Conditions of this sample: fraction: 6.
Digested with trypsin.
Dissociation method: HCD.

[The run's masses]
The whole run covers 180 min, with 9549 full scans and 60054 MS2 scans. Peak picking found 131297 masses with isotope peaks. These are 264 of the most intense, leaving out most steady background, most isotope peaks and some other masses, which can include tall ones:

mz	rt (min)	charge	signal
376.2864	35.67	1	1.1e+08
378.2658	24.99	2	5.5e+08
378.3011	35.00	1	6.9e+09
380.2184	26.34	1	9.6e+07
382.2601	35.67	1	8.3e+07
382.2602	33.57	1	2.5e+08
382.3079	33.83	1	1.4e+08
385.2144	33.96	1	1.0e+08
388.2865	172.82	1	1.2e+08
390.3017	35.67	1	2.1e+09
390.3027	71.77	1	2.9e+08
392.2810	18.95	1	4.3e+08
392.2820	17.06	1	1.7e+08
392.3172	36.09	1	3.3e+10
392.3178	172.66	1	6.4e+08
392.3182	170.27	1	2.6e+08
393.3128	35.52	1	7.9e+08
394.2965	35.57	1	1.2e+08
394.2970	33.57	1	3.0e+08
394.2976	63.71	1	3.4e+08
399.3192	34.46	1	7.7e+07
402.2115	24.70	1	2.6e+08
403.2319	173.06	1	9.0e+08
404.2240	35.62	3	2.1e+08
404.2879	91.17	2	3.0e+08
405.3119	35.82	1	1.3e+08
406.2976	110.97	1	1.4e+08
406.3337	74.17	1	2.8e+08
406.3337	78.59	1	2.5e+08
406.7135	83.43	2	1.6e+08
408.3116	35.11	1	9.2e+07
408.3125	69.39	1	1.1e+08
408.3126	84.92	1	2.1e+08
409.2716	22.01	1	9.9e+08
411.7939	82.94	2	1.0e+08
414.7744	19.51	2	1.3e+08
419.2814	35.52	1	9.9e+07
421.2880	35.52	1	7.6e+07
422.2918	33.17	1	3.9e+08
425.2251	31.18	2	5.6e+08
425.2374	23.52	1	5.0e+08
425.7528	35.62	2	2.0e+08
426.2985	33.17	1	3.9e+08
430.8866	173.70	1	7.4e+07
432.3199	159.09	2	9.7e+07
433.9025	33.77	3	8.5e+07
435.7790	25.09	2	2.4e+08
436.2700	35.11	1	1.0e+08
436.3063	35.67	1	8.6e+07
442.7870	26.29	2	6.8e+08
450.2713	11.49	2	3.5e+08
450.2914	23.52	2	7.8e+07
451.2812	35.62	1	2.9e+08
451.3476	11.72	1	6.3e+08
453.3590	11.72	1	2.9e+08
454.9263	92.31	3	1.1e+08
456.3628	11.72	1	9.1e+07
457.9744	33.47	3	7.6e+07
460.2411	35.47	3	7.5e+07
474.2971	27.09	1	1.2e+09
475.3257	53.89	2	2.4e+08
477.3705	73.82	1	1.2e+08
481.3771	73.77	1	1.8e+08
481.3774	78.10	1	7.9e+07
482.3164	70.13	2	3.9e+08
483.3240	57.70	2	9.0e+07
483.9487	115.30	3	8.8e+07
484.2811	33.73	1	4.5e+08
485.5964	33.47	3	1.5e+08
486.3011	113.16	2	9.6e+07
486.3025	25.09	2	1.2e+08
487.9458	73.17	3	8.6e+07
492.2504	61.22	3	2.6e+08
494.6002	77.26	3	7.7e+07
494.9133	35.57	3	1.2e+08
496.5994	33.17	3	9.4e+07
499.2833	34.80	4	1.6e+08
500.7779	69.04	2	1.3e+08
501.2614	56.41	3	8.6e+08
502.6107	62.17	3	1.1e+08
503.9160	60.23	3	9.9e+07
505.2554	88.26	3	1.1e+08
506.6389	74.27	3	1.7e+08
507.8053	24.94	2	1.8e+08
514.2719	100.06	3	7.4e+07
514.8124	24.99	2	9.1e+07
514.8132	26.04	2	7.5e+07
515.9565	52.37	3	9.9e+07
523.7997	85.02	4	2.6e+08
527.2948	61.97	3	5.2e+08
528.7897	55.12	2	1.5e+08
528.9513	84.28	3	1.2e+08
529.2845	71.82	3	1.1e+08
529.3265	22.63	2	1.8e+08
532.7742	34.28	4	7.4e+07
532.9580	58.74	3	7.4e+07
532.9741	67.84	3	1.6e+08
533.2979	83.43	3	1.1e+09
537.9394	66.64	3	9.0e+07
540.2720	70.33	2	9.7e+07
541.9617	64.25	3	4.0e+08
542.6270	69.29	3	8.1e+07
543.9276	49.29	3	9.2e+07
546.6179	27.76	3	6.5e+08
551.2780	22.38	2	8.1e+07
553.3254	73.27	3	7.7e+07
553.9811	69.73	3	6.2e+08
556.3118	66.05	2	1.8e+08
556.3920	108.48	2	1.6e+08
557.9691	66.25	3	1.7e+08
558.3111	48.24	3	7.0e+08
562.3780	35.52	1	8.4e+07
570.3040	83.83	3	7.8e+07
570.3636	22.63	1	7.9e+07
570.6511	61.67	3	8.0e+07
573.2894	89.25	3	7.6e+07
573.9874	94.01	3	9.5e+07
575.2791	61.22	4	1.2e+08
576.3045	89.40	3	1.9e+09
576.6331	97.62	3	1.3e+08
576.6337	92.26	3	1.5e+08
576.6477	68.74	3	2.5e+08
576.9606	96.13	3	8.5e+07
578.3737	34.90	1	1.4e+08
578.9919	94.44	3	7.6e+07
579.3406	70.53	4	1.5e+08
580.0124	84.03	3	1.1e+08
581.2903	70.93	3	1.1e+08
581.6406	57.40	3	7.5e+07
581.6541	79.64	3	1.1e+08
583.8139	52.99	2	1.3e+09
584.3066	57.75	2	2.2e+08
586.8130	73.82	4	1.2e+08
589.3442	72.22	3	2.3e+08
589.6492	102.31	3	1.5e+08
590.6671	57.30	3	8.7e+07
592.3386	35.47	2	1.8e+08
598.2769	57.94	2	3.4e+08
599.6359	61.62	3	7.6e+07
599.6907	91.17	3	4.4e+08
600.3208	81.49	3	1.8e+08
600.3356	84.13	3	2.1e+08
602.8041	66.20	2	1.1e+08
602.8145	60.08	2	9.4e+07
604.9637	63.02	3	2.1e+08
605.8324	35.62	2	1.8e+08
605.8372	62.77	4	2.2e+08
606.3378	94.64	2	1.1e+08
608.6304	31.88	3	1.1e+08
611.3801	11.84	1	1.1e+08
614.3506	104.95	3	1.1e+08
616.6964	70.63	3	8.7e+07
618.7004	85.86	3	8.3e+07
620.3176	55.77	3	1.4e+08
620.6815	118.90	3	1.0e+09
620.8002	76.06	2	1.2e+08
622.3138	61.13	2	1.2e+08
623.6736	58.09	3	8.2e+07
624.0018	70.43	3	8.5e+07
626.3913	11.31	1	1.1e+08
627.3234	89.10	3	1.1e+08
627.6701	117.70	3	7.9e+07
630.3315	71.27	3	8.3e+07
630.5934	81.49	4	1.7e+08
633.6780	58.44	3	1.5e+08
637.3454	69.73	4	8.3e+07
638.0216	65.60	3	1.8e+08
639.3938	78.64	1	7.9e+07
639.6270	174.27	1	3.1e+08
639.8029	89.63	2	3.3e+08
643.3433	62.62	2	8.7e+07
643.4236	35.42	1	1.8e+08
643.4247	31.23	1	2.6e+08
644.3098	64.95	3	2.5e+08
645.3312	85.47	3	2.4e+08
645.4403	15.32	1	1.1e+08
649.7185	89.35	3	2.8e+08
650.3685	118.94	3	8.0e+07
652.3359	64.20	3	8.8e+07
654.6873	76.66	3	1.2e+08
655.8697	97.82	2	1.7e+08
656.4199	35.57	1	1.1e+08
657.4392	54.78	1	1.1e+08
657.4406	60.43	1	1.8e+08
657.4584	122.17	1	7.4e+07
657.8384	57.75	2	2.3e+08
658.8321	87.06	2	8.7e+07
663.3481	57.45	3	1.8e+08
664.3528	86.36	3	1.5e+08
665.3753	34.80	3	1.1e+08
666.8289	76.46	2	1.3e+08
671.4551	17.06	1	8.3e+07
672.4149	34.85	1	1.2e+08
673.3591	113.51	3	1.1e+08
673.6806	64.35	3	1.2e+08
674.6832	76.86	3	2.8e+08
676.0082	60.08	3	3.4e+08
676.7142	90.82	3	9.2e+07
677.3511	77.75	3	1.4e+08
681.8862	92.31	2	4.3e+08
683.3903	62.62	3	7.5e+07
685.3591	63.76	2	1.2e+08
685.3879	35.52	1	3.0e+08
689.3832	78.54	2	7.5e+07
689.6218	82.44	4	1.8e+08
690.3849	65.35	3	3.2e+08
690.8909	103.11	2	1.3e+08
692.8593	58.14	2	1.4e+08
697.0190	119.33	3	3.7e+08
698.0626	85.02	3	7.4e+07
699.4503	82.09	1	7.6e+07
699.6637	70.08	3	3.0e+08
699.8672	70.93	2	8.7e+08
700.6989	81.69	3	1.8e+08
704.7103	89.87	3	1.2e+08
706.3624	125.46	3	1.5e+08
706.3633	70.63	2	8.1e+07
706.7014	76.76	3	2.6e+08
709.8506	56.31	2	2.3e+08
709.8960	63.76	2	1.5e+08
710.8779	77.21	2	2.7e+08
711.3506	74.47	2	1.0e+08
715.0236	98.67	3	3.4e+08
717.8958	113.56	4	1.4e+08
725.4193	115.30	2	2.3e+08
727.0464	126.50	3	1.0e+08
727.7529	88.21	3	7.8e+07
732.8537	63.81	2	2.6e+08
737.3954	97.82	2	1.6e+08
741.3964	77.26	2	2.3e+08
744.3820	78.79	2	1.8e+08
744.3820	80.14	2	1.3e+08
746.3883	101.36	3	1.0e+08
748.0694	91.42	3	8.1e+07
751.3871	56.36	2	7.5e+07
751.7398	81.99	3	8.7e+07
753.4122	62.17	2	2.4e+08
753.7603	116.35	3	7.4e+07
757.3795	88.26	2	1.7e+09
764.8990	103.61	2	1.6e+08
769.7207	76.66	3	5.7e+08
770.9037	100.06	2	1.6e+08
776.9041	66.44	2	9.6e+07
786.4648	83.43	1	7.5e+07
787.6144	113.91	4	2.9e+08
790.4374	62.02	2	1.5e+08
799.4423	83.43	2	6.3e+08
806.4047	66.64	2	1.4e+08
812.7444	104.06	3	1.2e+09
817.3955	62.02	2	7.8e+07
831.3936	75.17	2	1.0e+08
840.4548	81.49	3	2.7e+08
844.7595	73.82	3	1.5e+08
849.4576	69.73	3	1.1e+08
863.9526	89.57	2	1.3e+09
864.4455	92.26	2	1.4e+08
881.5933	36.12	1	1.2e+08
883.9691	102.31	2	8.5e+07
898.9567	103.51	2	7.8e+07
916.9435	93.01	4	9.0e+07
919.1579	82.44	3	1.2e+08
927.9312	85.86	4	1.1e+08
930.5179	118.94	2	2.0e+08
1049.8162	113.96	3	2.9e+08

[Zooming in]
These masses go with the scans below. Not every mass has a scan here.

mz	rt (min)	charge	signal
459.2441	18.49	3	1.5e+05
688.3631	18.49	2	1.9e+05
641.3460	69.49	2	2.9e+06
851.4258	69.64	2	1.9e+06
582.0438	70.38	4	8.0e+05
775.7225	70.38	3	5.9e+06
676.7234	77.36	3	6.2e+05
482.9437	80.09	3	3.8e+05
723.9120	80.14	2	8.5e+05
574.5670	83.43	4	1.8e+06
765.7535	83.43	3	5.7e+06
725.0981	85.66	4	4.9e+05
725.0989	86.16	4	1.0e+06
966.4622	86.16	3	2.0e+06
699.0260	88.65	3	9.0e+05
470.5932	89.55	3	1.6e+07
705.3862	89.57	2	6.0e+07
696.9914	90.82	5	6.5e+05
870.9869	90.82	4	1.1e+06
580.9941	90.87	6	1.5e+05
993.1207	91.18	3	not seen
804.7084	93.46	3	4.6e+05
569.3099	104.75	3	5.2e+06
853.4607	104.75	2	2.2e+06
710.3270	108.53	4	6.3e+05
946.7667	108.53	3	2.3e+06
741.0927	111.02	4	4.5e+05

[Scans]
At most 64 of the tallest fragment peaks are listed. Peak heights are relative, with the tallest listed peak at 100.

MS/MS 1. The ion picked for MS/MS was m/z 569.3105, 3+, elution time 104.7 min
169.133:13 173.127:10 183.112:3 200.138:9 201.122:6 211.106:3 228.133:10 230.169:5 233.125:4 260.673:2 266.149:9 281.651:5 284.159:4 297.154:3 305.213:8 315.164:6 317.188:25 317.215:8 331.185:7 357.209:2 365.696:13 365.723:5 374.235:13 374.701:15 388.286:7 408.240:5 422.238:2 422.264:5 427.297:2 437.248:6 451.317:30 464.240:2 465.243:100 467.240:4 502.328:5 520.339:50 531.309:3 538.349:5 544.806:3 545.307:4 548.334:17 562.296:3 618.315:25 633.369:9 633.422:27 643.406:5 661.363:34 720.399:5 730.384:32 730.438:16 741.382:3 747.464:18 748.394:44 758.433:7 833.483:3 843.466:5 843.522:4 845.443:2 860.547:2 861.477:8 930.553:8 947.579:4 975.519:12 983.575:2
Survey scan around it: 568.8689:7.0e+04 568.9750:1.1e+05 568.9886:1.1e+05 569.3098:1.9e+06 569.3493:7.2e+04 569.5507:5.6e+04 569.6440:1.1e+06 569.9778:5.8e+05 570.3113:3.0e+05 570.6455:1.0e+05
Fragment annotation:
451.317  y1 +K(tmtpro)
618.315  y2 +S(ph)
845.443  y4 +NL
465.243  b1 +(tmtpro)-C(cam)
562.296  b2 +P
661.363  b3 +V
748.394  b4 +S
861.477  b5 +I
975.519  b6 +N
520.339  y2-H3PO4
260.673  y2-H3PO4^2
633.422  y3-H3PO4
317.215  y3-H3PO4^2
747.464  y4-H3PO4
374.235  y4-H3PO4^2
860.547  y5-H3PO4
947.579  y6-H3PO4
730.384  b4-H2O
843.466  b5-H2O
437.248  a1
633.369  a3
720.399  a4
833.483  a5
173.127  internal SI-CO
183.112  internal SI-H2O
200.138  internal IN-CO
201.122  internal SI
228.133  internal IN
266.149  internal PVS-H2O
284.159  internal PVS
297.154  internal SIN-H2O
315.164  internal SIN
305.213  cleaved tag
Sequence: (tmtpro)-C(cam)PVSINLS(ph)K(tmtpro)
Posterior probability: 99%
Next best: none

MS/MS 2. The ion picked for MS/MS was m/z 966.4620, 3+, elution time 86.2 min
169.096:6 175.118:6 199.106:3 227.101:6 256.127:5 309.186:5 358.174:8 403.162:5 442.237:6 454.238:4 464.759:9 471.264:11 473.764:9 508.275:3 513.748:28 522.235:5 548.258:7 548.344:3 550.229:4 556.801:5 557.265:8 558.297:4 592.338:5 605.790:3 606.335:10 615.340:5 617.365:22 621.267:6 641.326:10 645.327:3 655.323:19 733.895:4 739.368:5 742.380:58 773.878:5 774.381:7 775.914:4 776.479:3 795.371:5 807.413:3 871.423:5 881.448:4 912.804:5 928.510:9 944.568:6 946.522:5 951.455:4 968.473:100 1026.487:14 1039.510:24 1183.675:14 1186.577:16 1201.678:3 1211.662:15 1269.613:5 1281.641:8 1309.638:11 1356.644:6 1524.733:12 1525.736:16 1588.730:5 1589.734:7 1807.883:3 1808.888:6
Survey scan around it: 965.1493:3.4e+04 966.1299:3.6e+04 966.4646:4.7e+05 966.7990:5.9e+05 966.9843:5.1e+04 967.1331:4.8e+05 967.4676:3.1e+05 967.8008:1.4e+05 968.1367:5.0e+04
Fragment annotation:
175.118  y1 +R
471.264  y5
558.297  y6 +S
645.327  y7 +S
742.380  y8 +P
871.423  y9 +E
968.473  y10 +P
1039.510  y11 +A
1186.577  y12 +F
1588.730  y16
548.344  b2 +(tmtpro)-SR
358.174  b3^2 +S(ph)
1026.487  b6 +PVD
513.748  b6^2
557.265  b7^2 +S
605.790  b8^2 +P
1309.638  b9 +V
655.323  b9^2
739.368  b11^2 +PA
454.238  y5-NH3
951.455  y10-NH3
1269.613  y13-CH4SO
1356.644  y14-CH4SO
1524.733  y16-CH4SO
1807.883  y19-CH4SO
617.365  b3-H3PO4
309.186  b3-H3PO4^2
795.371  b4-NH3
928.510  b6-H3PO4
464.759  b6-H3PO4^2
508.275  b7-H3PO4^2
548.258  b7-H2O^2
556.801  b8-H3PO4^2
1211.662  b9-H3PO4
606.335  b9-H3PO4^2
733.895  b12-H3PO4^2
773.878  b12-H2O^2
807.413  b13-H3PO4^2
1281.641  a9
169.096  internal PA
199.106  internal PE-CO
227.101  internal PE
256.127  internal PAS
403.162  internal PASM(ox)
550.229  internal PASM(ox)F
621.267  internal PASM(ox)FA
774.381  b12-H2O^2+i
1525.736  y16-CH4SO+i
1589.734  y16+i
1808.888  y19-CH4SO+i
Sequence: (tmtpro)-SRS(ph)PVDSPVPASM(ox)FAPEPSSPGAAR
Posterior probability: 98%
Next best: none

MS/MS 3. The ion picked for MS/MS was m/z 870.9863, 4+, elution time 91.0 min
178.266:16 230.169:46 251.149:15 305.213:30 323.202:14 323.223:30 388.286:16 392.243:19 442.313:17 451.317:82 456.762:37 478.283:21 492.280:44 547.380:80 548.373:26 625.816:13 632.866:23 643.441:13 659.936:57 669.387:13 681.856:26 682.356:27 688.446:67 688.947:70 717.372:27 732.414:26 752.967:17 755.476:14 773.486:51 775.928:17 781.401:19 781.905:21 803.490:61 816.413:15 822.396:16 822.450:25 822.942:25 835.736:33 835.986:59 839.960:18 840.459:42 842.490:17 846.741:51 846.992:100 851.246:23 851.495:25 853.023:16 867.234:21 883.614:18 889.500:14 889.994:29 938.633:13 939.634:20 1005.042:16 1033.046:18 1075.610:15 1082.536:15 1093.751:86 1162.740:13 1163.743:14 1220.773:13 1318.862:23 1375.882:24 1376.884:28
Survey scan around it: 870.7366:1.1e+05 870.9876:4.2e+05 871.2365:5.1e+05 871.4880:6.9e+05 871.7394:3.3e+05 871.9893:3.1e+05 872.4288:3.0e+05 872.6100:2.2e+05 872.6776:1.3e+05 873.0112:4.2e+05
Fragment annotation:
451.317  y1 +K(tmtpro)
883.614  y2 +K(tmtpro)
442.313  y2^2
1093.751  y4 +PI
547.380  y4^2
1318.862  y7 +PGA
659.936  y7^2
1375.882  y8 +G
688.446  y8^2
752.967  y9^2 +E
803.490  y10^2 +T
853.023  y11^2 +V
392.243  b1 +(tmtpro)-S
323.202  b3^2 +PR
681.856  b10^2
717.372  b11^2 +A
781.401  b12^2 +Q
456.762  b6-H3PO4^2
492.280  b7-H3PO4^2
632.866  b10-H3PO4^2
732.414  b12-H3PO4^2
775.928  b13-H3PO4^2
839.960  b14-H3PO4^2
889.500  b15-H3PO4^2
1033.046  b18-H3PO4^2
643.441  internal PIK(tmtpro)
305.213  cleaved tag
682.356  b10^2+i
688.947  y8^2+i
781.905  b12^2+i
1376.884  y8+i
Sequence: (tmtpro)-SPRPTS(ph)APAIAQSQVTEGPGAPIK(tmtpro)K(tmtpro)
Posterior probability: 80%
Next best: (tmtpro)-SPRPT(ph)SAPAIAQSQVTEGPGAPIK(tmtpro)K(tmtpro) (15%)
Same sequence; the site is what is uncertain.

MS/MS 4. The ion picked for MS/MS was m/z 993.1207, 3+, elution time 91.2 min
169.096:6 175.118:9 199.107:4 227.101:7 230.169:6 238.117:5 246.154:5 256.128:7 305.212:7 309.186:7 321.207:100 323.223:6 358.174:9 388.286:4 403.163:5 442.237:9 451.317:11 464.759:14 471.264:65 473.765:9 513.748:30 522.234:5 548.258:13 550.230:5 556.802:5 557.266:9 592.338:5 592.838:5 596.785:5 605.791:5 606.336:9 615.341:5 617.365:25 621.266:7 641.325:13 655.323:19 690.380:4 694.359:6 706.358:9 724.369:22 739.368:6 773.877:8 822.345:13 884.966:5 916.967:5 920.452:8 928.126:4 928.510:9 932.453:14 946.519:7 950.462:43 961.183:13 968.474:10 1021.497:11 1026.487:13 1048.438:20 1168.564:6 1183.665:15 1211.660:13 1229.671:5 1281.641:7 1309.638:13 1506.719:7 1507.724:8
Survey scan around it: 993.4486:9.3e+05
Compared with scan 2, this peptide measures about 79.98 Da heavier. The peaks in common include that scan's b6^2, b7^2, b8^2, b9, b9^2, b11^2, y1 and y5. Moved by the same mass: that scan's y8 to 822.345, y10 to 1048.438.
Fragment annotation:
175.118  y1 +R
246.154  y2 +A
471.264  y5 +PGA
822.345  y8 +PSS(ph)
1048.438  y10 +PE
358.174  b3^2 +(tmtpro)-SRS(ph)
1026.487  b6 +PVD
513.748  b6^2
557.266  b7^2 +S
605.791  b8^2 +P
1309.638  b9 +V
655.323  b9^2
739.368  b11^2 +PA
724.369  y8-H3PO4
403.163  y8-NH3^2
950.462  y10-H3PO4
1021.497  y11-H3PO4
1168.564  y12-H3PO4
617.365  b3-H3PO4
309.186  b3-H3PO4^2
928.510  b6-H3PO4
464.759  b6-H3PO4^2
548.258  b7-H2O^2
556.802  b8-H3PO4^2
596.785  b8-H2O^2
1211.660  b9-H3PO4
606.336  b9-H3PO4^2
690.380  b11-H3PO4^2
773.877  b12-H2O^2
1281.641  a9
169.096  internal PA
199.107  internal PE-CO
227.101  internal PE
238.117  internal PAS-H2O
256.128  internal PAS
550.230  internal PASM(ox)F
621.266  internal PASM(ox)FA
305.212  cleaved tag
Sequence: (tmtpro)-SRS(ph)PVDSPVPASM(ox)FAPEPSS(ph)PGAAR
Posterior probability: 80%
Next best: (tmtpro)-S(ph)RSPVDSPVPASM(ox)FAPEPSS(ph)PGAAR (10%)
Same sequence; the site is what is uncertain.

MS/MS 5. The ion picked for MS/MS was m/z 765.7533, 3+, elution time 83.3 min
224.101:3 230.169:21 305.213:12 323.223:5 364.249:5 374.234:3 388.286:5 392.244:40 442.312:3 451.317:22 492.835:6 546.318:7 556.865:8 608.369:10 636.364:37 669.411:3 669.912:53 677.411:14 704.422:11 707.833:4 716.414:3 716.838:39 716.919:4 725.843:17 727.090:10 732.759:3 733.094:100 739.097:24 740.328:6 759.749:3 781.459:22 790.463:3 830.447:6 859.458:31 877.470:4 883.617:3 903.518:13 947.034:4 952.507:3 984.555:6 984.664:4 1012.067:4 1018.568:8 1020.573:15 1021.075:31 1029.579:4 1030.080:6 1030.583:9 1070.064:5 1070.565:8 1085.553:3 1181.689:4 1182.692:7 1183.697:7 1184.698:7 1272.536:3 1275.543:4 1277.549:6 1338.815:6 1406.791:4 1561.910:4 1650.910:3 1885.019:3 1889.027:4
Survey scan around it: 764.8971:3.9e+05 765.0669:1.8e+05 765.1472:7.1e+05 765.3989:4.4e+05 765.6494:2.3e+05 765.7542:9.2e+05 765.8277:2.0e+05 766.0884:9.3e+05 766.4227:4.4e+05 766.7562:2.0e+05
Fragment annotation:
451.317  y1 +K(tmtpro)
883.617  y2 +K(tmtpro)
442.312  y2^2
984.664  y3 +T
492.835  y3^2
556.865  y4^2 +Q
1338.815  y6 +PE
669.912  y6^2
830.447  y9^2 +PGS(ph)
952.507  y11^2 +PF
392.244  b1 +(tmtpro)-S
636.364  b3 +PF
704.422  y7-H3PO4^2
1561.910  y9-H3PO4
781.459  y9-H3PO4^2
903.518  y11-H3PO4^2
859.458  b6-H3PO4
1085.553  b8-H3PO4
364.249  a1
608.369  a3
733.094  precursor-H3PO4^3
759.749  precursor-H2O^3
305.213  cleaved tag
Sequence: (tmtpro)-SPFPGS(ph)PEQTK(tmtpro)K(tmtpro)
Posterior probability: 99%
Next best: none

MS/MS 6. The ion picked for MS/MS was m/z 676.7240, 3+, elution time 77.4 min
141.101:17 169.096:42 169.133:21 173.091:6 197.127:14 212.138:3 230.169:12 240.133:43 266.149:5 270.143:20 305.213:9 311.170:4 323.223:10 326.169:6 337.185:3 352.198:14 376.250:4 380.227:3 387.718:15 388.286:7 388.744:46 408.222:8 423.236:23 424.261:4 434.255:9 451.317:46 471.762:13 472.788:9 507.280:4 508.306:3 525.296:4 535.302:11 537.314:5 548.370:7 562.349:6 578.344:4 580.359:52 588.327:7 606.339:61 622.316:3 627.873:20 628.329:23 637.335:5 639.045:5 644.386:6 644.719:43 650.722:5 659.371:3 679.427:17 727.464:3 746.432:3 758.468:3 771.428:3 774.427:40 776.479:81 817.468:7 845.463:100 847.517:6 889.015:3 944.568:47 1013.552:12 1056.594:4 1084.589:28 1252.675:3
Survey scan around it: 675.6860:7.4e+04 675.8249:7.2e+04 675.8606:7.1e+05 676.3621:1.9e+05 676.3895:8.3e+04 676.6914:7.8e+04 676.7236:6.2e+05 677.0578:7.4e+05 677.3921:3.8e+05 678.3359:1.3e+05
Fragment annotation:
451.317  y1 +K(tmtpro)
580.359  y2 +E
679.427  y3 +V
776.479  y4 +P
388.744  y4^2
847.517  y5 +A
424.261  y5^2
944.568  y6 +P
472.788  y6^2
508.306  y7^2 +A
627.873  y10^2 +APA
434.255  b1 +(tmtpro)-E
535.302  b2 +T
606.339  b3 +A
774.427  b5 +PA
845.463  b6 +A
1013.552  b8 +PA
1084.589  b9 +A
1252.675  b11 +PA
562.349  y2-H2O
758.468  y4-H2O
380.227  y4-NH3^2
588.327  b3-H2O
578.344  a3
746.432  a5
817.468  a6
1056.594  a9
141.101  internal AP-CO
169.096  internal AP
169.133  internal PV-CO
173.091  internal TA
197.127  internal PV
240.133  internal APA
266.149  internal PAP
270.143  internal TAP
311.170  internal APAA
326.169  internal PVE
337.185  internal PAAP
408.222  internal PAAPA
305.213  cleaved tag
Sequence: (tmtpro)-ETAPAAPAAPAPVEK(tmtpro)
Posterior probability: 99%
Next best: none

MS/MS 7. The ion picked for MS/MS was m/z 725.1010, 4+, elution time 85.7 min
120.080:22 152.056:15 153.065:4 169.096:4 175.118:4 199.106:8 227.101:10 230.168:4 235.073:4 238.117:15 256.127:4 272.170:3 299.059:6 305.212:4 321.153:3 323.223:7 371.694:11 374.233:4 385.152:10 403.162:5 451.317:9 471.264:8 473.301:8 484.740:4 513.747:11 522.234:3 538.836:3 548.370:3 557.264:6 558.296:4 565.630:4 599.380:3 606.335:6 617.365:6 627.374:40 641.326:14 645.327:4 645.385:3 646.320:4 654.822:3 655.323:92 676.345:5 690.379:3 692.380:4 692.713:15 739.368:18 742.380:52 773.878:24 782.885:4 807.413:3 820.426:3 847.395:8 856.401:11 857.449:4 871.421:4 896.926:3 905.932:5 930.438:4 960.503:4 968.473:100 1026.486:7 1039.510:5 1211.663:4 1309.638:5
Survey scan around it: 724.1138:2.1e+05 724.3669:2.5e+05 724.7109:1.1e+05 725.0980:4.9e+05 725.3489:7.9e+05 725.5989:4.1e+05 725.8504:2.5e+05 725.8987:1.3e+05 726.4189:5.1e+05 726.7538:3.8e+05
Same neutral mass as scan 2, at another charge. Shared peaks include that scan's y1, y5, y6, y7, y8, y9, y10 and y11.
Fragment annotation:
175.118  y1 +R
471.264  y5
558.296  y6 +S
645.327  y7 +S
742.380  y8 +P
371.694  y8^2
871.421  y9 +E
968.473  y10 +P
484.740  y10^2
1039.510  y11 +A
1026.486  b6
513.747  b6^2
557.264  b7^2 +S
1309.638  b9 +PV
655.323  b9^2
739.368  b11^2 +PA
782.885  b12^2 +S
856.401  b13^2 +M(ox)
617.365  b3-H3PO4
1211.663  b9-H3PO4
606.335  b9-H3PO4^2
646.320  b9-H2O^2
690.379  b11-H3PO4^2
773.878  b12-H2O^2
807.413  b13-H3PO4^2
847.395  b13-H2O^2
169.096  internal PA
199.106  internal PE-CO
227.101  internal PE
235.073  internal SM(ox)
238.117  internal PAS-H2O
256.127  internal PAS
403.162  internal PASM(ox)
120.080  immonium F
305.212  cleaved tag
Sequence: (tmtpro)-SRS(ph)PVDSPVPASM(ox)FAPEPSSPGAAR
Posterior probability: 75%
Next best: (tmtpro)-S(ph)RSPVDSPVPASM(ox)FAPEPSSPGAAR (20%)
Same sequence; the site is what is uncertain.

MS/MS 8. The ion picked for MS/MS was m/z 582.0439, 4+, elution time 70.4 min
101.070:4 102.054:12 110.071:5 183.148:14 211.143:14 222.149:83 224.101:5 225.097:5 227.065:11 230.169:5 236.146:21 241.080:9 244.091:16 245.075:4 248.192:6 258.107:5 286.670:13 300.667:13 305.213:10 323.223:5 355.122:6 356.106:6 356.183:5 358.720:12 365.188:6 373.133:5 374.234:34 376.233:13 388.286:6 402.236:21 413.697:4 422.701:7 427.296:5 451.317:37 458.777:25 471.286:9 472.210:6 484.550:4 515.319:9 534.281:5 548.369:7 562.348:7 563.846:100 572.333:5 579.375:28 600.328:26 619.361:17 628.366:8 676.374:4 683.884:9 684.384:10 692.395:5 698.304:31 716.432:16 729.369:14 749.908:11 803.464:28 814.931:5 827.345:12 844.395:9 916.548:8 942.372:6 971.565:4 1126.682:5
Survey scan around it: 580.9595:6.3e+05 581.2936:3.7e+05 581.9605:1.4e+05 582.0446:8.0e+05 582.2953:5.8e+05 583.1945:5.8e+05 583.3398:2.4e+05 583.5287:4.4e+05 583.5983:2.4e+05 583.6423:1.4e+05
Fragment annotation:
451.317  y1 +K(tmtpro)
579.375  y2 +Q
716.432  y3 +H
358.720  y3^2
803.464  y4 +S
402.236  y4^2
916.548  y5 +I
458.777  y5^2
515.319  y6^2 +I
1126.682  y7 +P
563.846  y7^2
376.233  y7^3
628.366  y8^2 +E
692.395  y9^2 +Q
749.908  y10^2 +D
472.210  b1 +(tmtpro)-S(ph)
698.304  b3 +PE
827.345  b4 +E
942.372  b5 +D
562.348  y2-NH3
619.361  y8-H2O^2
683.884  y9-NH3^2
471.286  b2-H3PO4
600.328  b3-H3PO4
729.369  b4-H3PO4
844.395  b5-H3PO4
183.148  internal PI-CO
211.143  internal PI
225.097  internal SH
227.065  internal ED-H2O
244.091  internal DQ
245.075  internal ED
258.107  internal QE
355.122  internal EDQ-H2O
373.133  internal EDQ
676.374  internal PIISHQ
101.070  immonium Q
102.054  immonium E
110.071  immonium H
305.213  cleaved tag
684.384  y9-NH3^2+i
Sequence: (tmtpro)-S(ph)PEEDQEPIISHQK(tmtpro)
Posterior probability: 99%
Next best: none

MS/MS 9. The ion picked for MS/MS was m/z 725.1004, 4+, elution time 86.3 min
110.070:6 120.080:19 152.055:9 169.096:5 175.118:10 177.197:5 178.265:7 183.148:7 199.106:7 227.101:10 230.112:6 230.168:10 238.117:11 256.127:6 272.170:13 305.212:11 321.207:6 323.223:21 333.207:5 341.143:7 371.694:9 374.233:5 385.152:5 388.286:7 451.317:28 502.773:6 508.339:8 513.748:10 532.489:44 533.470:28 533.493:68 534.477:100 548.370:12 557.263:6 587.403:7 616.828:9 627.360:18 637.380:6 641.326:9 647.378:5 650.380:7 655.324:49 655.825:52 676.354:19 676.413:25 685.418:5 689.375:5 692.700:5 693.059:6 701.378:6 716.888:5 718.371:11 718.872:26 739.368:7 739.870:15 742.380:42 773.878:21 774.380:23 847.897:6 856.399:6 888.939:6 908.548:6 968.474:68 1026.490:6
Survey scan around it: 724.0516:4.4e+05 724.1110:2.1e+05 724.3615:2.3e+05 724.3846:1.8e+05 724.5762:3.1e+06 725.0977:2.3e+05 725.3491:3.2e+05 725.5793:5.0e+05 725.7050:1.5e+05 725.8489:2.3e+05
Fragment annotation:
175.118  y1 +R
742.380  y8
371.694  y8^2
968.474  y10 +PE
1026.490  b6
513.748  b6^2
557.263  b7^2 +S
655.324  b9^2 +PV
739.368  b11^2 +PA
856.399  b13^2 +SM(ox)
773.878  b12-H2O^2
238.117  internal PAS-H2O
256.127  internal PAS
120.080  immonium F
305.212  cleaved tag
655.825  b9^2+i
774.380  b12-H2O^2+i
Sequence: (tmtpro)-SRS(ph)PVDSPVPASM(ox)FAPEPSSPGAAR
Posterior probability: 40%
Next best: (tmtpro)-S(ph)RSPVDSPVPASM(ox)FAPEPSSPGAAR (5%)
Same sequence; the site is what is uncertain.

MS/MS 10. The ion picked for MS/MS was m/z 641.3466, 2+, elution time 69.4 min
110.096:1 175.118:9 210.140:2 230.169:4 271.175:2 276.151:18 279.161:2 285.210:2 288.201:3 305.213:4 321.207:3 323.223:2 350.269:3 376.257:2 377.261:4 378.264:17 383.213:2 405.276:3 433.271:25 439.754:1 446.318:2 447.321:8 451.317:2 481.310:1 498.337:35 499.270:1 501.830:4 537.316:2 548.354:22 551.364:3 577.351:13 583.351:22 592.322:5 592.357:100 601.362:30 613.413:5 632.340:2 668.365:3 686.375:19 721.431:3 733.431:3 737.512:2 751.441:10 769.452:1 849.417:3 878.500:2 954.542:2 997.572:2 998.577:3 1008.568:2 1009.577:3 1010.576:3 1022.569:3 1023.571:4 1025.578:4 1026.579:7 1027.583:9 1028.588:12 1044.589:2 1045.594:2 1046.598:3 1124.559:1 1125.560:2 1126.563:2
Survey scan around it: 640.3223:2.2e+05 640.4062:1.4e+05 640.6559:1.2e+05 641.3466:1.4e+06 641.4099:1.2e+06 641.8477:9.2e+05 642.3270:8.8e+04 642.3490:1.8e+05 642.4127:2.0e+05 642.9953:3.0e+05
Fragment annotation:
175.118  y1 +R
288.201  y2 +L
498.337  y4 +PL
849.417  y7 +PSS(ph)
433.271  b1 +(tmtpro)-Q
271.175  y2-NH3
481.310  y4-NH3
751.441  y7-H3PO4
686.375  b4-H3PO4
405.276  a1
592.357  precursor-H3PO4^2
632.340  precursor-H2O^2
305.213  cleaved tag
Sequence: (tmtpro)-QPSS(ph)PLLR
Posterior probability: 90%
Next best: (tmtpro)-QPS(ph)SPLLR (10%)
Same sequence; the site is what is uncertain.

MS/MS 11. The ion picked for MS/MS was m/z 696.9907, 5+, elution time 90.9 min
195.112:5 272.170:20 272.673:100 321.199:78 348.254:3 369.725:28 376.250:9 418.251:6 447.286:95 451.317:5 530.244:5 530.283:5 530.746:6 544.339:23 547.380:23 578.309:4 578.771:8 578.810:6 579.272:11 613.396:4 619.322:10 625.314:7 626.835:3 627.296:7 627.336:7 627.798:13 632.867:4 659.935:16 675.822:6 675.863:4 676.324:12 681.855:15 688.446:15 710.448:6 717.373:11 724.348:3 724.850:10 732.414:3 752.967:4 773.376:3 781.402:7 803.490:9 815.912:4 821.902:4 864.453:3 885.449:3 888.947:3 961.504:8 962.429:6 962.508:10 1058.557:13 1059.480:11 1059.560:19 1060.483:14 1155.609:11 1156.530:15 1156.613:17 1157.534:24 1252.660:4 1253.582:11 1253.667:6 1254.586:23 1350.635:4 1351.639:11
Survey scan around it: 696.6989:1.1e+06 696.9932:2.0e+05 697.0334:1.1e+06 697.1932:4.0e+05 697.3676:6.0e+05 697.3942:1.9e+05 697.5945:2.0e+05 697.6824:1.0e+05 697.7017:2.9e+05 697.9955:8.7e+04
Fragment annotation:
451.317  y1 +K(tmtpro)
547.380  y4^2 +PIK(tmtpro)
659.935  y7^2 +PGA
688.446  y8^2 +G
752.967  y9^2 +E
803.490  y10^2 +T
625.314  b9^2
681.855  b10^2 +I
717.373  b11^2 +A
781.402  b12^2 +Q
888.947  b14^2 +SQ
632.867  b10-H3PO4^2
732.414  b12-H3PO4^2
815.912  b13-H2O^2
Sequence: (tmtpro)-SPRPTS(ph)APAIAQSQVTEGPGAPIK(tmtpro)K(tmtpro)
Posterior probability: 45%
Next best: (tmtpro)-S(ph)PRPTSAPAIAQSQVTEGPGAPIK(tmtpro)K(tmtpro) (15%); (tmtpro)-SPRPT(ph)SAPAIAQSQVTEGPGAPIK(tmtpro)K(tmtpro) (10%)
Same sequence; the site is what is uncertain.

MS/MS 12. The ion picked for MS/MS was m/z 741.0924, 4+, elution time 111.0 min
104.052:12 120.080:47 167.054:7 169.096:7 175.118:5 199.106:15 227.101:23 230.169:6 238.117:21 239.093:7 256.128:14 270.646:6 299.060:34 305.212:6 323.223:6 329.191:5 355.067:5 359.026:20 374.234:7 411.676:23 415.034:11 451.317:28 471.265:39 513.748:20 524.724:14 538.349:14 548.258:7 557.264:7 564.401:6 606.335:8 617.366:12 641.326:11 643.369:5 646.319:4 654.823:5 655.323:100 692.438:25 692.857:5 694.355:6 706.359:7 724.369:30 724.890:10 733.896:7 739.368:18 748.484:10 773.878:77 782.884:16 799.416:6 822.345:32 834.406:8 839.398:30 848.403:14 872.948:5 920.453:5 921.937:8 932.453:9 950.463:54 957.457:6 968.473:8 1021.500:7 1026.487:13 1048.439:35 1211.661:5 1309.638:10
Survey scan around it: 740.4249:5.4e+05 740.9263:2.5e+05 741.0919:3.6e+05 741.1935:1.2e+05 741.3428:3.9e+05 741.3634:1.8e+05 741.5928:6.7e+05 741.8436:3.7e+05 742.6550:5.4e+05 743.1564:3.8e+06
Relative to scan 2, the neutral mass is about 63.98 Da heavier. Shared peaks include that scan's b6, b6^2, b7^2, b9, b9^2, b11^2, y1 and y5.
Fragment annotation:
175.118  y1 +R
471.265  y5
822.345  y8 +PSS(ph)
411.676  y8^2
1048.439  y10 +PE
524.724  y10^2
1026.487  b6
513.748  b6^2
557.264  b7^2 +S
1309.638  b9 +PV
655.323  b9^2
739.368  b11^2 +PA
782.884  b12^2 +S
848.403  b13^2 +M
921.937  b14^2 +F
957.457  b15^2 +A
270.646  y6-H3PO4^2
724.369  y8-H3PO4
950.463  y10-H3PO4
1021.500  y11-H3PO4
617.366  b3-H3PO4
548.258  b7-H2O^2
1211.661  b9-H3PO4
606.335  b9-H3PO4^2
646.319  b9-H2O^2
733.896  b12-H3PO4^2
773.878  b12-H2O^2
799.416  b13-H3PO4^2
839.398  b13-H2O^2
872.948  b14-H3PO4^2
169.096  internal PA
199.106  internal PE-CO
227.101  internal PE
238.117  internal PAS-H2O
256.128  internal PAS
104.052  immonium M
120.080  immonium F
305.212  cleaved tag
Sequence: (tmtpro)-SRS(ph)PVDSPVPASMFAPEPSS(ph)PGAAR
Posterior probability: 70%
Next best: (tmtpro)-S(ph)RSPVDSPVPASMFAPEPSS(ph)PGAAR (20%)
Same sequence; the site is what is uncertain.

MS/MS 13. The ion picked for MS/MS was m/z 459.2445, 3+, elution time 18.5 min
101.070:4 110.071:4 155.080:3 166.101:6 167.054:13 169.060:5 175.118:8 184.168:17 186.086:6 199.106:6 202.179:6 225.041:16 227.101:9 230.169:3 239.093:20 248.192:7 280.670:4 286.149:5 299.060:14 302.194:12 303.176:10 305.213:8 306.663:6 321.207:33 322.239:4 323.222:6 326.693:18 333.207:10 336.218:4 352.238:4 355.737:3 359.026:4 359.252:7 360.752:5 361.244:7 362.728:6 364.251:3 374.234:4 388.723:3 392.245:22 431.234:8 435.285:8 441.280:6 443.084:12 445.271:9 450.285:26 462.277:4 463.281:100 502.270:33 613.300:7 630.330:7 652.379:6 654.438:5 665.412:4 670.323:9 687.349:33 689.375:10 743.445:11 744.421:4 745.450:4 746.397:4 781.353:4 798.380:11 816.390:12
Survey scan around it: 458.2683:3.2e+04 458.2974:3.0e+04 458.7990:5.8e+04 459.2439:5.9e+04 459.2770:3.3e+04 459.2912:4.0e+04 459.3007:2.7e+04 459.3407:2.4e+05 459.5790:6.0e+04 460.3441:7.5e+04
Fragment annotation:
175.118  y1 +R
303.176  y2 +Q
431.234  y3 +Q
502.270  y4 +A
630.330  y5 +Q
687.349  y6 +G
816.390  y7 +E
392.245  b1 +(tmtpro)-S
463.281  b2 +A
689.375  b4 +PE
746.397  b5 +G
286.149  y2-NH3
613.300  y5-NH3
670.323  y6-NH3
798.380  y7-H2O
445.271  b2-H2O
364.251  a1
435.285  a2
186.086  internal GQ
199.106  internal PE-CO
227.101  internal PE
101.070  immonium Q
305.213  cleaved tag
Sequence: (tmtpro)-SAPEGQAQQR
Posterior probability: 99%
Next best: none

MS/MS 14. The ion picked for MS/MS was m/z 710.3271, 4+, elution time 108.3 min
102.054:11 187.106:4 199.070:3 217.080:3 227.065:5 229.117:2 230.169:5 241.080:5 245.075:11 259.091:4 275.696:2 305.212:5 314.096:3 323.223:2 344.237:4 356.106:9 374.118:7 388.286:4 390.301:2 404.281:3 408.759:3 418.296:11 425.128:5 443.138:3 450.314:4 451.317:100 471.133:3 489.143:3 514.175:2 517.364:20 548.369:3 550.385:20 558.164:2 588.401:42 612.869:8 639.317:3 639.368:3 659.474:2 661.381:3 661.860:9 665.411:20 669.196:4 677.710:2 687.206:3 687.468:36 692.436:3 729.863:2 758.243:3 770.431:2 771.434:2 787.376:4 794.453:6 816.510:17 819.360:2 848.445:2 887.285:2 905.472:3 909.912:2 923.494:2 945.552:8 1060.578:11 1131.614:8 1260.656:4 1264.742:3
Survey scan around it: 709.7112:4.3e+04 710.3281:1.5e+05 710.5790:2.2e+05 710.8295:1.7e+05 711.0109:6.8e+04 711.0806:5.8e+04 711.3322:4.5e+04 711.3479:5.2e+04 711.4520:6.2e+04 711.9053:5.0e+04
Fragment annotation:
451.317  y1 +K(tmtpro)
550.385  y2 +V
275.696  y2^2
665.411  y3 +D
794.453  y4 +E
923.494  y5 +E
418.296  b1 +(tmtpro)-L
517.364  b2 +V
588.401  b3 +A
687.468  b4 +V
816.510  b5 +E
945.552  b6 +E
1060.578  b7 +D
1131.614  b8 +A
1260.656  b9 +E
390.301  a1
659.474  a4
217.080  internal ED-CO
227.065  internal ED-H2O
229.117  internal VE
241.080  internal EE-H2O
245.075  internal ED
259.091  internal EE
356.106  internal EED-H2O
374.118  internal EED
489.143  internal EDED
102.054  immonium E
305.212  cleaved tag
Sequence: (tmtpro)-LVAVEEDAES(ph)EDEDEEDVK(tmtpro)
Posterior probability: 99%
Next best: none

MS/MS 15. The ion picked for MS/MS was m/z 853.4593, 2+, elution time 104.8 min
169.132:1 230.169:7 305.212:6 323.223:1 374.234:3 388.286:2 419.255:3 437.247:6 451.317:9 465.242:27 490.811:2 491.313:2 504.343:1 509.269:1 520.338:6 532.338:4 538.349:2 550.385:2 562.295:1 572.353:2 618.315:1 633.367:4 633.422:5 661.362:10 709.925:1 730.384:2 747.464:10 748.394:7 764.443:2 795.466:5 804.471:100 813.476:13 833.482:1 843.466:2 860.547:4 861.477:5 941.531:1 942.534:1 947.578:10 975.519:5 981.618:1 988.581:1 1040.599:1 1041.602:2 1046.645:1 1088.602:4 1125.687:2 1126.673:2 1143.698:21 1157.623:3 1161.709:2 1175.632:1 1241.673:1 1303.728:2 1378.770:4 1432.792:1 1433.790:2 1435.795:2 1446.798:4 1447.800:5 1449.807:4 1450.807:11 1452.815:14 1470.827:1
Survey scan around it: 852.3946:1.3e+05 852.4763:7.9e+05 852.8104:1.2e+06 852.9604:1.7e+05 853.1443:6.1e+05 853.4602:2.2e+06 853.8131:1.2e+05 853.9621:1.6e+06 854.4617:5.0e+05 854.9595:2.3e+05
Same neutral mass as scan 1, in a different charge state and at about the same time. The peaks in common include scan 1's b1, b2, b3, b4, b5, b6, y1 and y2.
Fragment annotation:
451.317  y1 +K(tmtpro)
618.315  y2 +S(ph)
1241.673  y8
465.242  b1 +(tmtpro)-C(cam)
562.295  b2 +P
661.362  b3 +V
748.394  b4 +S
861.477  b5 +I
975.519  b6 +N
1088.602  b7 +L
520.338  y2-H3PO4
633.422  y3-H3PO4
747.464  y4-H3PO4
374.234  y4-H3PO4^2
860.547  y5-H3PO4
947.578  y6-H3PO4
1046.645  y7-H3PO4
1143.698  y8-H3PO4
572.353  y8-H3PO4^2
730.384  b4-H2O
843.466  b5-H2O
1157.623  b8-H3PO4
437.247  a1
633.367  a3
833.482  a5
804.471  precursor-H3PO4^2
305.212  cleaved tag
Sequence: (tmtpro)-C(cam)PVSINLS(ph)K(tmtpro)
Posterior probability: 99%
Next best: none

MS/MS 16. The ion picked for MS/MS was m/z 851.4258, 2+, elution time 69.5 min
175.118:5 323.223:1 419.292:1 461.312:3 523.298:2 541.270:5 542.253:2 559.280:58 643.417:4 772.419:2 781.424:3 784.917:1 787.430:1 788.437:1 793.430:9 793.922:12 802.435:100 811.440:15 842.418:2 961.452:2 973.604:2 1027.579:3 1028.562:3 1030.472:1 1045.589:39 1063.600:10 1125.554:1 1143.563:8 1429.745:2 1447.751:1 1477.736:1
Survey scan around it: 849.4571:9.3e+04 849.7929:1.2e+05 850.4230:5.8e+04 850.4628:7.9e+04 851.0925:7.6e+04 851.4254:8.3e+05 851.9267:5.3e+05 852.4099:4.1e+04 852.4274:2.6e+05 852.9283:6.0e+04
Fragment annotation:
175.118  y1 +R
559.280  y5
961.452  y9
461.312  b1 +(tmtpro)-R
1143.563  b7
541.270  y5-H2O
542.253  y5-NH3
1030.472  y10-H3PO4
643.417  b3-H3PO4
1045.589  b7-H3PO4
1125.554  b7-H2O
523.298  b7-H3PO4^2
1429.745  b11-H3PO4
802.435  precursor-H3PO4^2
842.418  precursor-H2O^2
Sequence: (tmtpro)-RLS(ph)SLSDPASER
Posterior probability: 95%
Next best: none

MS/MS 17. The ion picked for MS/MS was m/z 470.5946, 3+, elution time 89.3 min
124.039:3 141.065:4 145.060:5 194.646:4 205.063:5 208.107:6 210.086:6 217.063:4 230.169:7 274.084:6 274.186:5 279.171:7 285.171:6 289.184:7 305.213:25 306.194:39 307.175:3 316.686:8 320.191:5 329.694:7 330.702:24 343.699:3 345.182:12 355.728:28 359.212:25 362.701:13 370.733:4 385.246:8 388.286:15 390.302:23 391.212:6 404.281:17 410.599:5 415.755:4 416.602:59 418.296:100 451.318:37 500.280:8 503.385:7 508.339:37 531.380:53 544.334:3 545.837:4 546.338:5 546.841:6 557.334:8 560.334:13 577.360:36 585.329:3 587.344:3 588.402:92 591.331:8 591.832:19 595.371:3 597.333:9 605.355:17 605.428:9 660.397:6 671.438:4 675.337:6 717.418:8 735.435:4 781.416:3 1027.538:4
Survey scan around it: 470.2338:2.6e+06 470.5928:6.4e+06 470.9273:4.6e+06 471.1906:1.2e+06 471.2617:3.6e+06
Fragment annotation:
451.318  y1 +K(tmtpro)
508.339  y2 +G
675.337  y3 +S(ph)
418.296  b1 +(tmtpro)-L
531.380  b2 +L
588.402  b3 +G
735.435  b4 +M(ox)
577.360  y3-H3PO4
289.184  y3-H3PO4^2
362.701  y4-H3PO4^2
781.416  y5-H3PO4
391.212  y5-H3PO4^2
671.438  b4-CH4SO
390.302  a1
503.385  a2
205.063  internal GM(ox)
305.213  cleaved tag
Sequence: (tmtpro)-LLGM(ox)S(ph)GK(tmtpro)
Posterior probability: 99%
Next best: none

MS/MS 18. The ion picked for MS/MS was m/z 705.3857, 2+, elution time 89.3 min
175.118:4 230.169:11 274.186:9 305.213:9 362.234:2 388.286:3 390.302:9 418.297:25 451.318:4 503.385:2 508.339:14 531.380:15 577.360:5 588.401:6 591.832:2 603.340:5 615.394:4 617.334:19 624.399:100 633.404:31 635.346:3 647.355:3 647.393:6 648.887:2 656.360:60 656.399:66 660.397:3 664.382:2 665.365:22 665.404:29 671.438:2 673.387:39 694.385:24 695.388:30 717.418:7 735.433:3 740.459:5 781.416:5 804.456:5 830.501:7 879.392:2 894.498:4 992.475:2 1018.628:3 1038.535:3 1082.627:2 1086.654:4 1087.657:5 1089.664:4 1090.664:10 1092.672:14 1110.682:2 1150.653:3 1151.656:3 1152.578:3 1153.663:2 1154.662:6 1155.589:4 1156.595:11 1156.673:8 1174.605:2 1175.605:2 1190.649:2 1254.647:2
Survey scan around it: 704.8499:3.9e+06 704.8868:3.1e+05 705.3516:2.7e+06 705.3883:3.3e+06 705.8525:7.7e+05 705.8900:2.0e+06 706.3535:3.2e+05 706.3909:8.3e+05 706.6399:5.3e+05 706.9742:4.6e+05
Same neutral mass as scan 17, in a different charge state and at about the same time. Recurring here: scan 17's b1, b2, b3, b4, y1 and y2.
Fragment annotation:
451.318  y1 +K(tmtpro)
508.339  y2 +G
879.392  y5 +GM(ox)S(ph)
992.475  y6 +L
418.297  b1 +(tmtpro)-L
531.380  b2 +L
588.401  b3 +G
735.433  b4 +M(ox)
577.360  y3-H3PO4
781.416  y5-H3PO4
894.498  y6-H3PO4
671.438  b4-CH4SO
717.418  b4-H2O
804.456  b5-H3PO4
390.302  a1
503.385  a2
656.399  precursor-H3PO4^2
673.387  precursor-CH4SO^2
305.213  cleaved tag
Sequence: (tmtpro)-LLGM(ox)S(ph)GK(tmtpro)
Posterior probability: 99%
Next best: none

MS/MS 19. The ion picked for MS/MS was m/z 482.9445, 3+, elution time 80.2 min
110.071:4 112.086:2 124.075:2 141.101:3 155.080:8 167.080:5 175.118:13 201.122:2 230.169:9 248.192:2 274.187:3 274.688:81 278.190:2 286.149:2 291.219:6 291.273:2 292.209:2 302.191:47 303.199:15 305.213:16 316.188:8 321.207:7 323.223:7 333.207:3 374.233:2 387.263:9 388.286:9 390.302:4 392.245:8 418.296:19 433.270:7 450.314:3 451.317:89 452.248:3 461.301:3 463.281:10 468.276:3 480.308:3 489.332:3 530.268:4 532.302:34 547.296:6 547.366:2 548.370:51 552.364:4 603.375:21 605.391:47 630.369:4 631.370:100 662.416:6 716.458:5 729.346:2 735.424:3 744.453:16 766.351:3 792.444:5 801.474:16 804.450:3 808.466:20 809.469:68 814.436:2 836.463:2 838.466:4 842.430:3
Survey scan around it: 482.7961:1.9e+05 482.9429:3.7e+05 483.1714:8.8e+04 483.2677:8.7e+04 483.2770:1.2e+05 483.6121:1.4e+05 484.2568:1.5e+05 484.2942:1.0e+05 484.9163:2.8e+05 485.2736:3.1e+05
Fragment annotation:
451.317  y1 +K(tmtpro)
548.370  y2 +P
274.688  y2^2
605.391  y3 +G
303.199  y3^2
392.245  b1 +(tmtpro)-S
463.281  b2 +A
729.346  b4 +S(ph)V
842.430  b5 +L
532.302  b3-H3PO4
631.370  b4-H3PO4
744.453  b5-H3PO4
801.474  b6-H3PO4
814.436  a5
155.080  internal GP
305.213  cleaved tag
Sequence: (tmtpro)-SAS(ph)VLGPK(tmtpro)
Posterior probability: 99%
Next best: none

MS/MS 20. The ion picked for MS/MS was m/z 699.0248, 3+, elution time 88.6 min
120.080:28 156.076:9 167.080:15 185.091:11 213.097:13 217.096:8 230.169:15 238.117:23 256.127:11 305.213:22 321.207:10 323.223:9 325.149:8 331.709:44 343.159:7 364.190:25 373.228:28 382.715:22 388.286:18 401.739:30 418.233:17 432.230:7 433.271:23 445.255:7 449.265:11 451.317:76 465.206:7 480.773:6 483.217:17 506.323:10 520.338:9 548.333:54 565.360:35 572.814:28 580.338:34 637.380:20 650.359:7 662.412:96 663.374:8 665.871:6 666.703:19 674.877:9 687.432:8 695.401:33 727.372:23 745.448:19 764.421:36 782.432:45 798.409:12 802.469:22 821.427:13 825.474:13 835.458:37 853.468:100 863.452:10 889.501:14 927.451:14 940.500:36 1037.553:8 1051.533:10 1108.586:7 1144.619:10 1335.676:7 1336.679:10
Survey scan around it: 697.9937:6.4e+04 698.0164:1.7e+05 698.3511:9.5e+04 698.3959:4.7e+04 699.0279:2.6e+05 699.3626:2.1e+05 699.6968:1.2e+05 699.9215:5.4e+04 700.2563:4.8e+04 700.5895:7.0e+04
Fragment annotation:
451.317  y1 +K(tmtpro)
565.360  y2 +N
662.412  y3 +P
331.709  y3^2
449.265  b2 +(tmtpro)-GS
548.333  b3 +V
695.401  b4 +F
782.432  b5 +S
853.468  b6 +A
1037.553  b8 +PS
1108.586  b9 +A
745.448  y4-H3PO4
373.228  y4-H3PO4^2
802.469  y5-H3PO4
401.739  y5-H3PO4^2
889.501  y6-H3PO4
445.255  y6-H3PO4^2
480.773  y7-H3PO4^2
1144.619  y9-H3PO4
572.814  y9-H3PO4^2
764.421  b5-H2O
835.458  b6-H2O
1335.676  b12-H3PO4
520.338  a3
825.474  a6
167.080  internal PS-H2O
185.091  internal PS
238.117  internal SAP-H2O
256.127  internal SAP
343.159  internal SAPS
120.080  immonium F
305.213  cleaved tag
1336.679  b12-H3PO4+i
Sequence: (tmtpro)-GSVFSAPSASGT(ph)PNK(tmtpro)
Posterior probability: 98%
Next best: none

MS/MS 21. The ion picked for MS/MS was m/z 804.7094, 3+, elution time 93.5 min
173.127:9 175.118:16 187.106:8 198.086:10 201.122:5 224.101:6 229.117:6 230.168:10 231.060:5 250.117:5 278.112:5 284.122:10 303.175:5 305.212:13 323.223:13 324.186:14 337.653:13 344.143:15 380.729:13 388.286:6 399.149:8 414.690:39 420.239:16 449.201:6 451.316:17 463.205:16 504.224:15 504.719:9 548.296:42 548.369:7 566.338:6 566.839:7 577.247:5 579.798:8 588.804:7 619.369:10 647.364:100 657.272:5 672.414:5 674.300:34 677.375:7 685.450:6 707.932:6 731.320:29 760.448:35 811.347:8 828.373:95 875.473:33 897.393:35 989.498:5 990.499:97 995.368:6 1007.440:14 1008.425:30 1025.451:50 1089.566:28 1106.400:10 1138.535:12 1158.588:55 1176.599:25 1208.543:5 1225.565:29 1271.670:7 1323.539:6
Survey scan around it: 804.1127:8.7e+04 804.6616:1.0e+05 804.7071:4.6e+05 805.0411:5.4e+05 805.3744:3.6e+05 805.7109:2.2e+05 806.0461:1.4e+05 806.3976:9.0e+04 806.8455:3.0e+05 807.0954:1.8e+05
Fragment annotation:
175.118  y1 +R
303.175  y2 +Q
463.205  y3 +C(cam)
577.247  y4 +N
674.300  y5 +P
337.653  y5^2
731.320  y6 +G
828.373  y7 +P
414.690  y7^2
995.368  y8 +S(ph)
1323.539  y11 +SIQ
420.239  b1 +(tmtpro)-D
548.296  b2 +Q
647.364  b3 +V
760.448  b4 +L
875.473  b5 +D
990.499  b6 +D
1089.566  b7 +V
1176.599  b8 +S
657.272  y5-NH3
811.347  y7-NH3
897.393  y8-H3PO4
449.201  y8-H3PO4^2
1025.451  y9-H3PO4
1106.400  y9-NH3
1138.535  y10-H3PO4
1225.565  y11-H3PO4
1158.588  b8-H2O
1271.670  b9-H2O
619.369  a3
173.127  internal SI-CO
187.106  internal VS
201.122  internal SI
229.117  internal LD
231.060  internal DD
344.143  internal LDD
305.212  cleaved tag
Sequence: (tmtpro)-DQVLDDVSIQS(ph)PGPNC(cam)QR
Posterior probability: 99%
Next best: none

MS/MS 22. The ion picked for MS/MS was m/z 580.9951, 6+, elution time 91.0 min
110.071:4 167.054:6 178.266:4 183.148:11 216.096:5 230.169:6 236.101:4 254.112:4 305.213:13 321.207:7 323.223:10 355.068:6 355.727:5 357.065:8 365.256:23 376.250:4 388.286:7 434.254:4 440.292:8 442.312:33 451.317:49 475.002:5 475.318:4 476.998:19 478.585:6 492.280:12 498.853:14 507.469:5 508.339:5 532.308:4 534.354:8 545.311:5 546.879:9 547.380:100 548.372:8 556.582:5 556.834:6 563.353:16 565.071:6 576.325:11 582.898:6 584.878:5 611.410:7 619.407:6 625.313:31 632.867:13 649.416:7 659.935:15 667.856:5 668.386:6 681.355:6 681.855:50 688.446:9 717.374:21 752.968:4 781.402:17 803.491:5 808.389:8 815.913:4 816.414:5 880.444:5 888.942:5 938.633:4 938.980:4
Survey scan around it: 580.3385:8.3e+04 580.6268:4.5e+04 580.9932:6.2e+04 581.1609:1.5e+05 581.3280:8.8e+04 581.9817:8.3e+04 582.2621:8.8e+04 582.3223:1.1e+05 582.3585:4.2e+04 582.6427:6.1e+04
Fragment annotation:
451.317  y1 +K(tmtpro)
442.312  y2^2 +K(tmtpro)
498.853  y3^2 +I
547.380  y4^2 +P
365.256  y4^3
582.898  y5^2 +A
611.410  y6^2 +G
659.935  y7^2 +P
440.292  y7^3
688.446  y8^2 +G
752.968  y9^2 +E
803.491  y10^2 +T
625.313  b9^2
681.855  b10^2 +I
717.374  b11^2 +A
781.402  b12^2 +Q
888.942  b14^2 +SQ
492.280  b7-H3PO4^2
576.325  b9-H3PO4^2
632.867  b10-H3PO4^2
668.386  b11-H3PO4^2
815.913  b13-H2O^2
216.096  internal QS
305.213  cleaved tag
816.414  b13-H2O^2+i
Sequence: (tmtpro)-SPRPTS(ph)APAIAQSQVTEGPGAPIK(tmtpro)K(tmtpro)
Posterior probability: 45%
Next best: (tmtpro)-S(ph)PRPTSAPAIAQSQVTEGPGAPIK(tmtpro)K(tmtpro) (40%); (tmtpro)-SPRPT(ph)SAPAIAQSQVTEGPGAPIK(tmtpro)K(tmtpro) (10%)
Same sequence; the site is what is uncertain.

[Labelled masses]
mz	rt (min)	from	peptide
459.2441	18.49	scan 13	(tmtpro)-SAPEGQAQQR
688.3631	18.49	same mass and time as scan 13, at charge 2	(tmtpro)-SAPEGQAQQR
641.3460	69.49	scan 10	(tmtpro)-QPSS(ph)PLLR (site uncertain)
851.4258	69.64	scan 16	(tmtpro)-RLS(ph)SLSDPASER
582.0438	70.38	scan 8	(tmtpro)-S(ph)PEEDQEPIISHQK(tmtpro)
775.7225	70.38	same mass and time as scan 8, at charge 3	(tmtpro)-S(ph)PEEDQEPIISHQK(tmtpro)
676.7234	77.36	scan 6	(tmtpro)-ETAPAAPAAPAPVEK(tmtpro)
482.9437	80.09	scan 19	(tmtpro)-SAS(ph)VLGPK(tmtpro)
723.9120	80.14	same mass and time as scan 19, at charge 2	(tmtpro)-SAS(ph)VLGPK(tmtpro)
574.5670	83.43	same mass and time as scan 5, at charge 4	(tmtpro)-SPFPGS(ph)PEQTK(tmtpro)K(tmtpro)
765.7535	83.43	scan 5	(tmtpro)-SPFPGS(ph)PEQTK(tmtpro)K(tmtpro)
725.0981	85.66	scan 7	(tmtpro)-SRS(ph)PVDSPVPASM(ox)FAPEPSSPGAAR (site uncertain)
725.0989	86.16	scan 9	(tmtpro)-SRS(ph)PVDSPVPASM(ox)FAPEPSSPGAAR (only a guess)
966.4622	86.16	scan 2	(tmtpro)-SRS(ph)PVDSPVPASM(ox)FAPEPSSPGAAR
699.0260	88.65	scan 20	(tmtpro)-GSVFSAPSASGT(ph)PNK(tmtpro)
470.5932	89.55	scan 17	(tmtpro)-LLGM(ox)S(ph)GK(tmtpro)
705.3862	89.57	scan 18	(tmtpro)-LLGM(ox)S(ph)GK(tmtpro)
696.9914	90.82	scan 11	(tmtpro)-SPRPTS(ph)APAIAQSQVTEGPGAPIK(tmtpro)K(tmtpro) (only a guess)
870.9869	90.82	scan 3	(tmtpro)-SPRPTS(ph)APAIAQSQVTEGPGAPIK(tmtpro)K(tmtpro) (site uncertain)
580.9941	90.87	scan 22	(tmtpro)-SPRPTS(ph)APAIAQSQVTEGPGAPIK(tmtpro)K(tmtpro) (site uncertain)
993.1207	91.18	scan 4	(tmtpro)-SRS(ph)PVDSPVPASM(ox)FAPEPSS(ph)PGAAR (site uncertain)
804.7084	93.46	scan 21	(tmtpro)-DQVLDDVSIQS(ph)PGPNC(cam)QR
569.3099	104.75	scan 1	(tmtpro)-C(cam)PVSINLS(ph)K(tmtpro)
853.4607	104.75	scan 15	(tmtpro)-C(cam)PVSINLS(ph)K(tmtpro)
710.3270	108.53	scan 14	(tmtpro)-LVAVEEDAES(ph)EDEDEEDVK(tmtpro)
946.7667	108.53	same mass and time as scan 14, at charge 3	(tmtpro)-LVAVEEDAES(ph)EDEDEEDVK(tmtpro)
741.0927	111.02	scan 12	(tmtpro)-SRS(ph)PVDSPVPASMFAPEPSS(ph)PGAAR (site uncertain)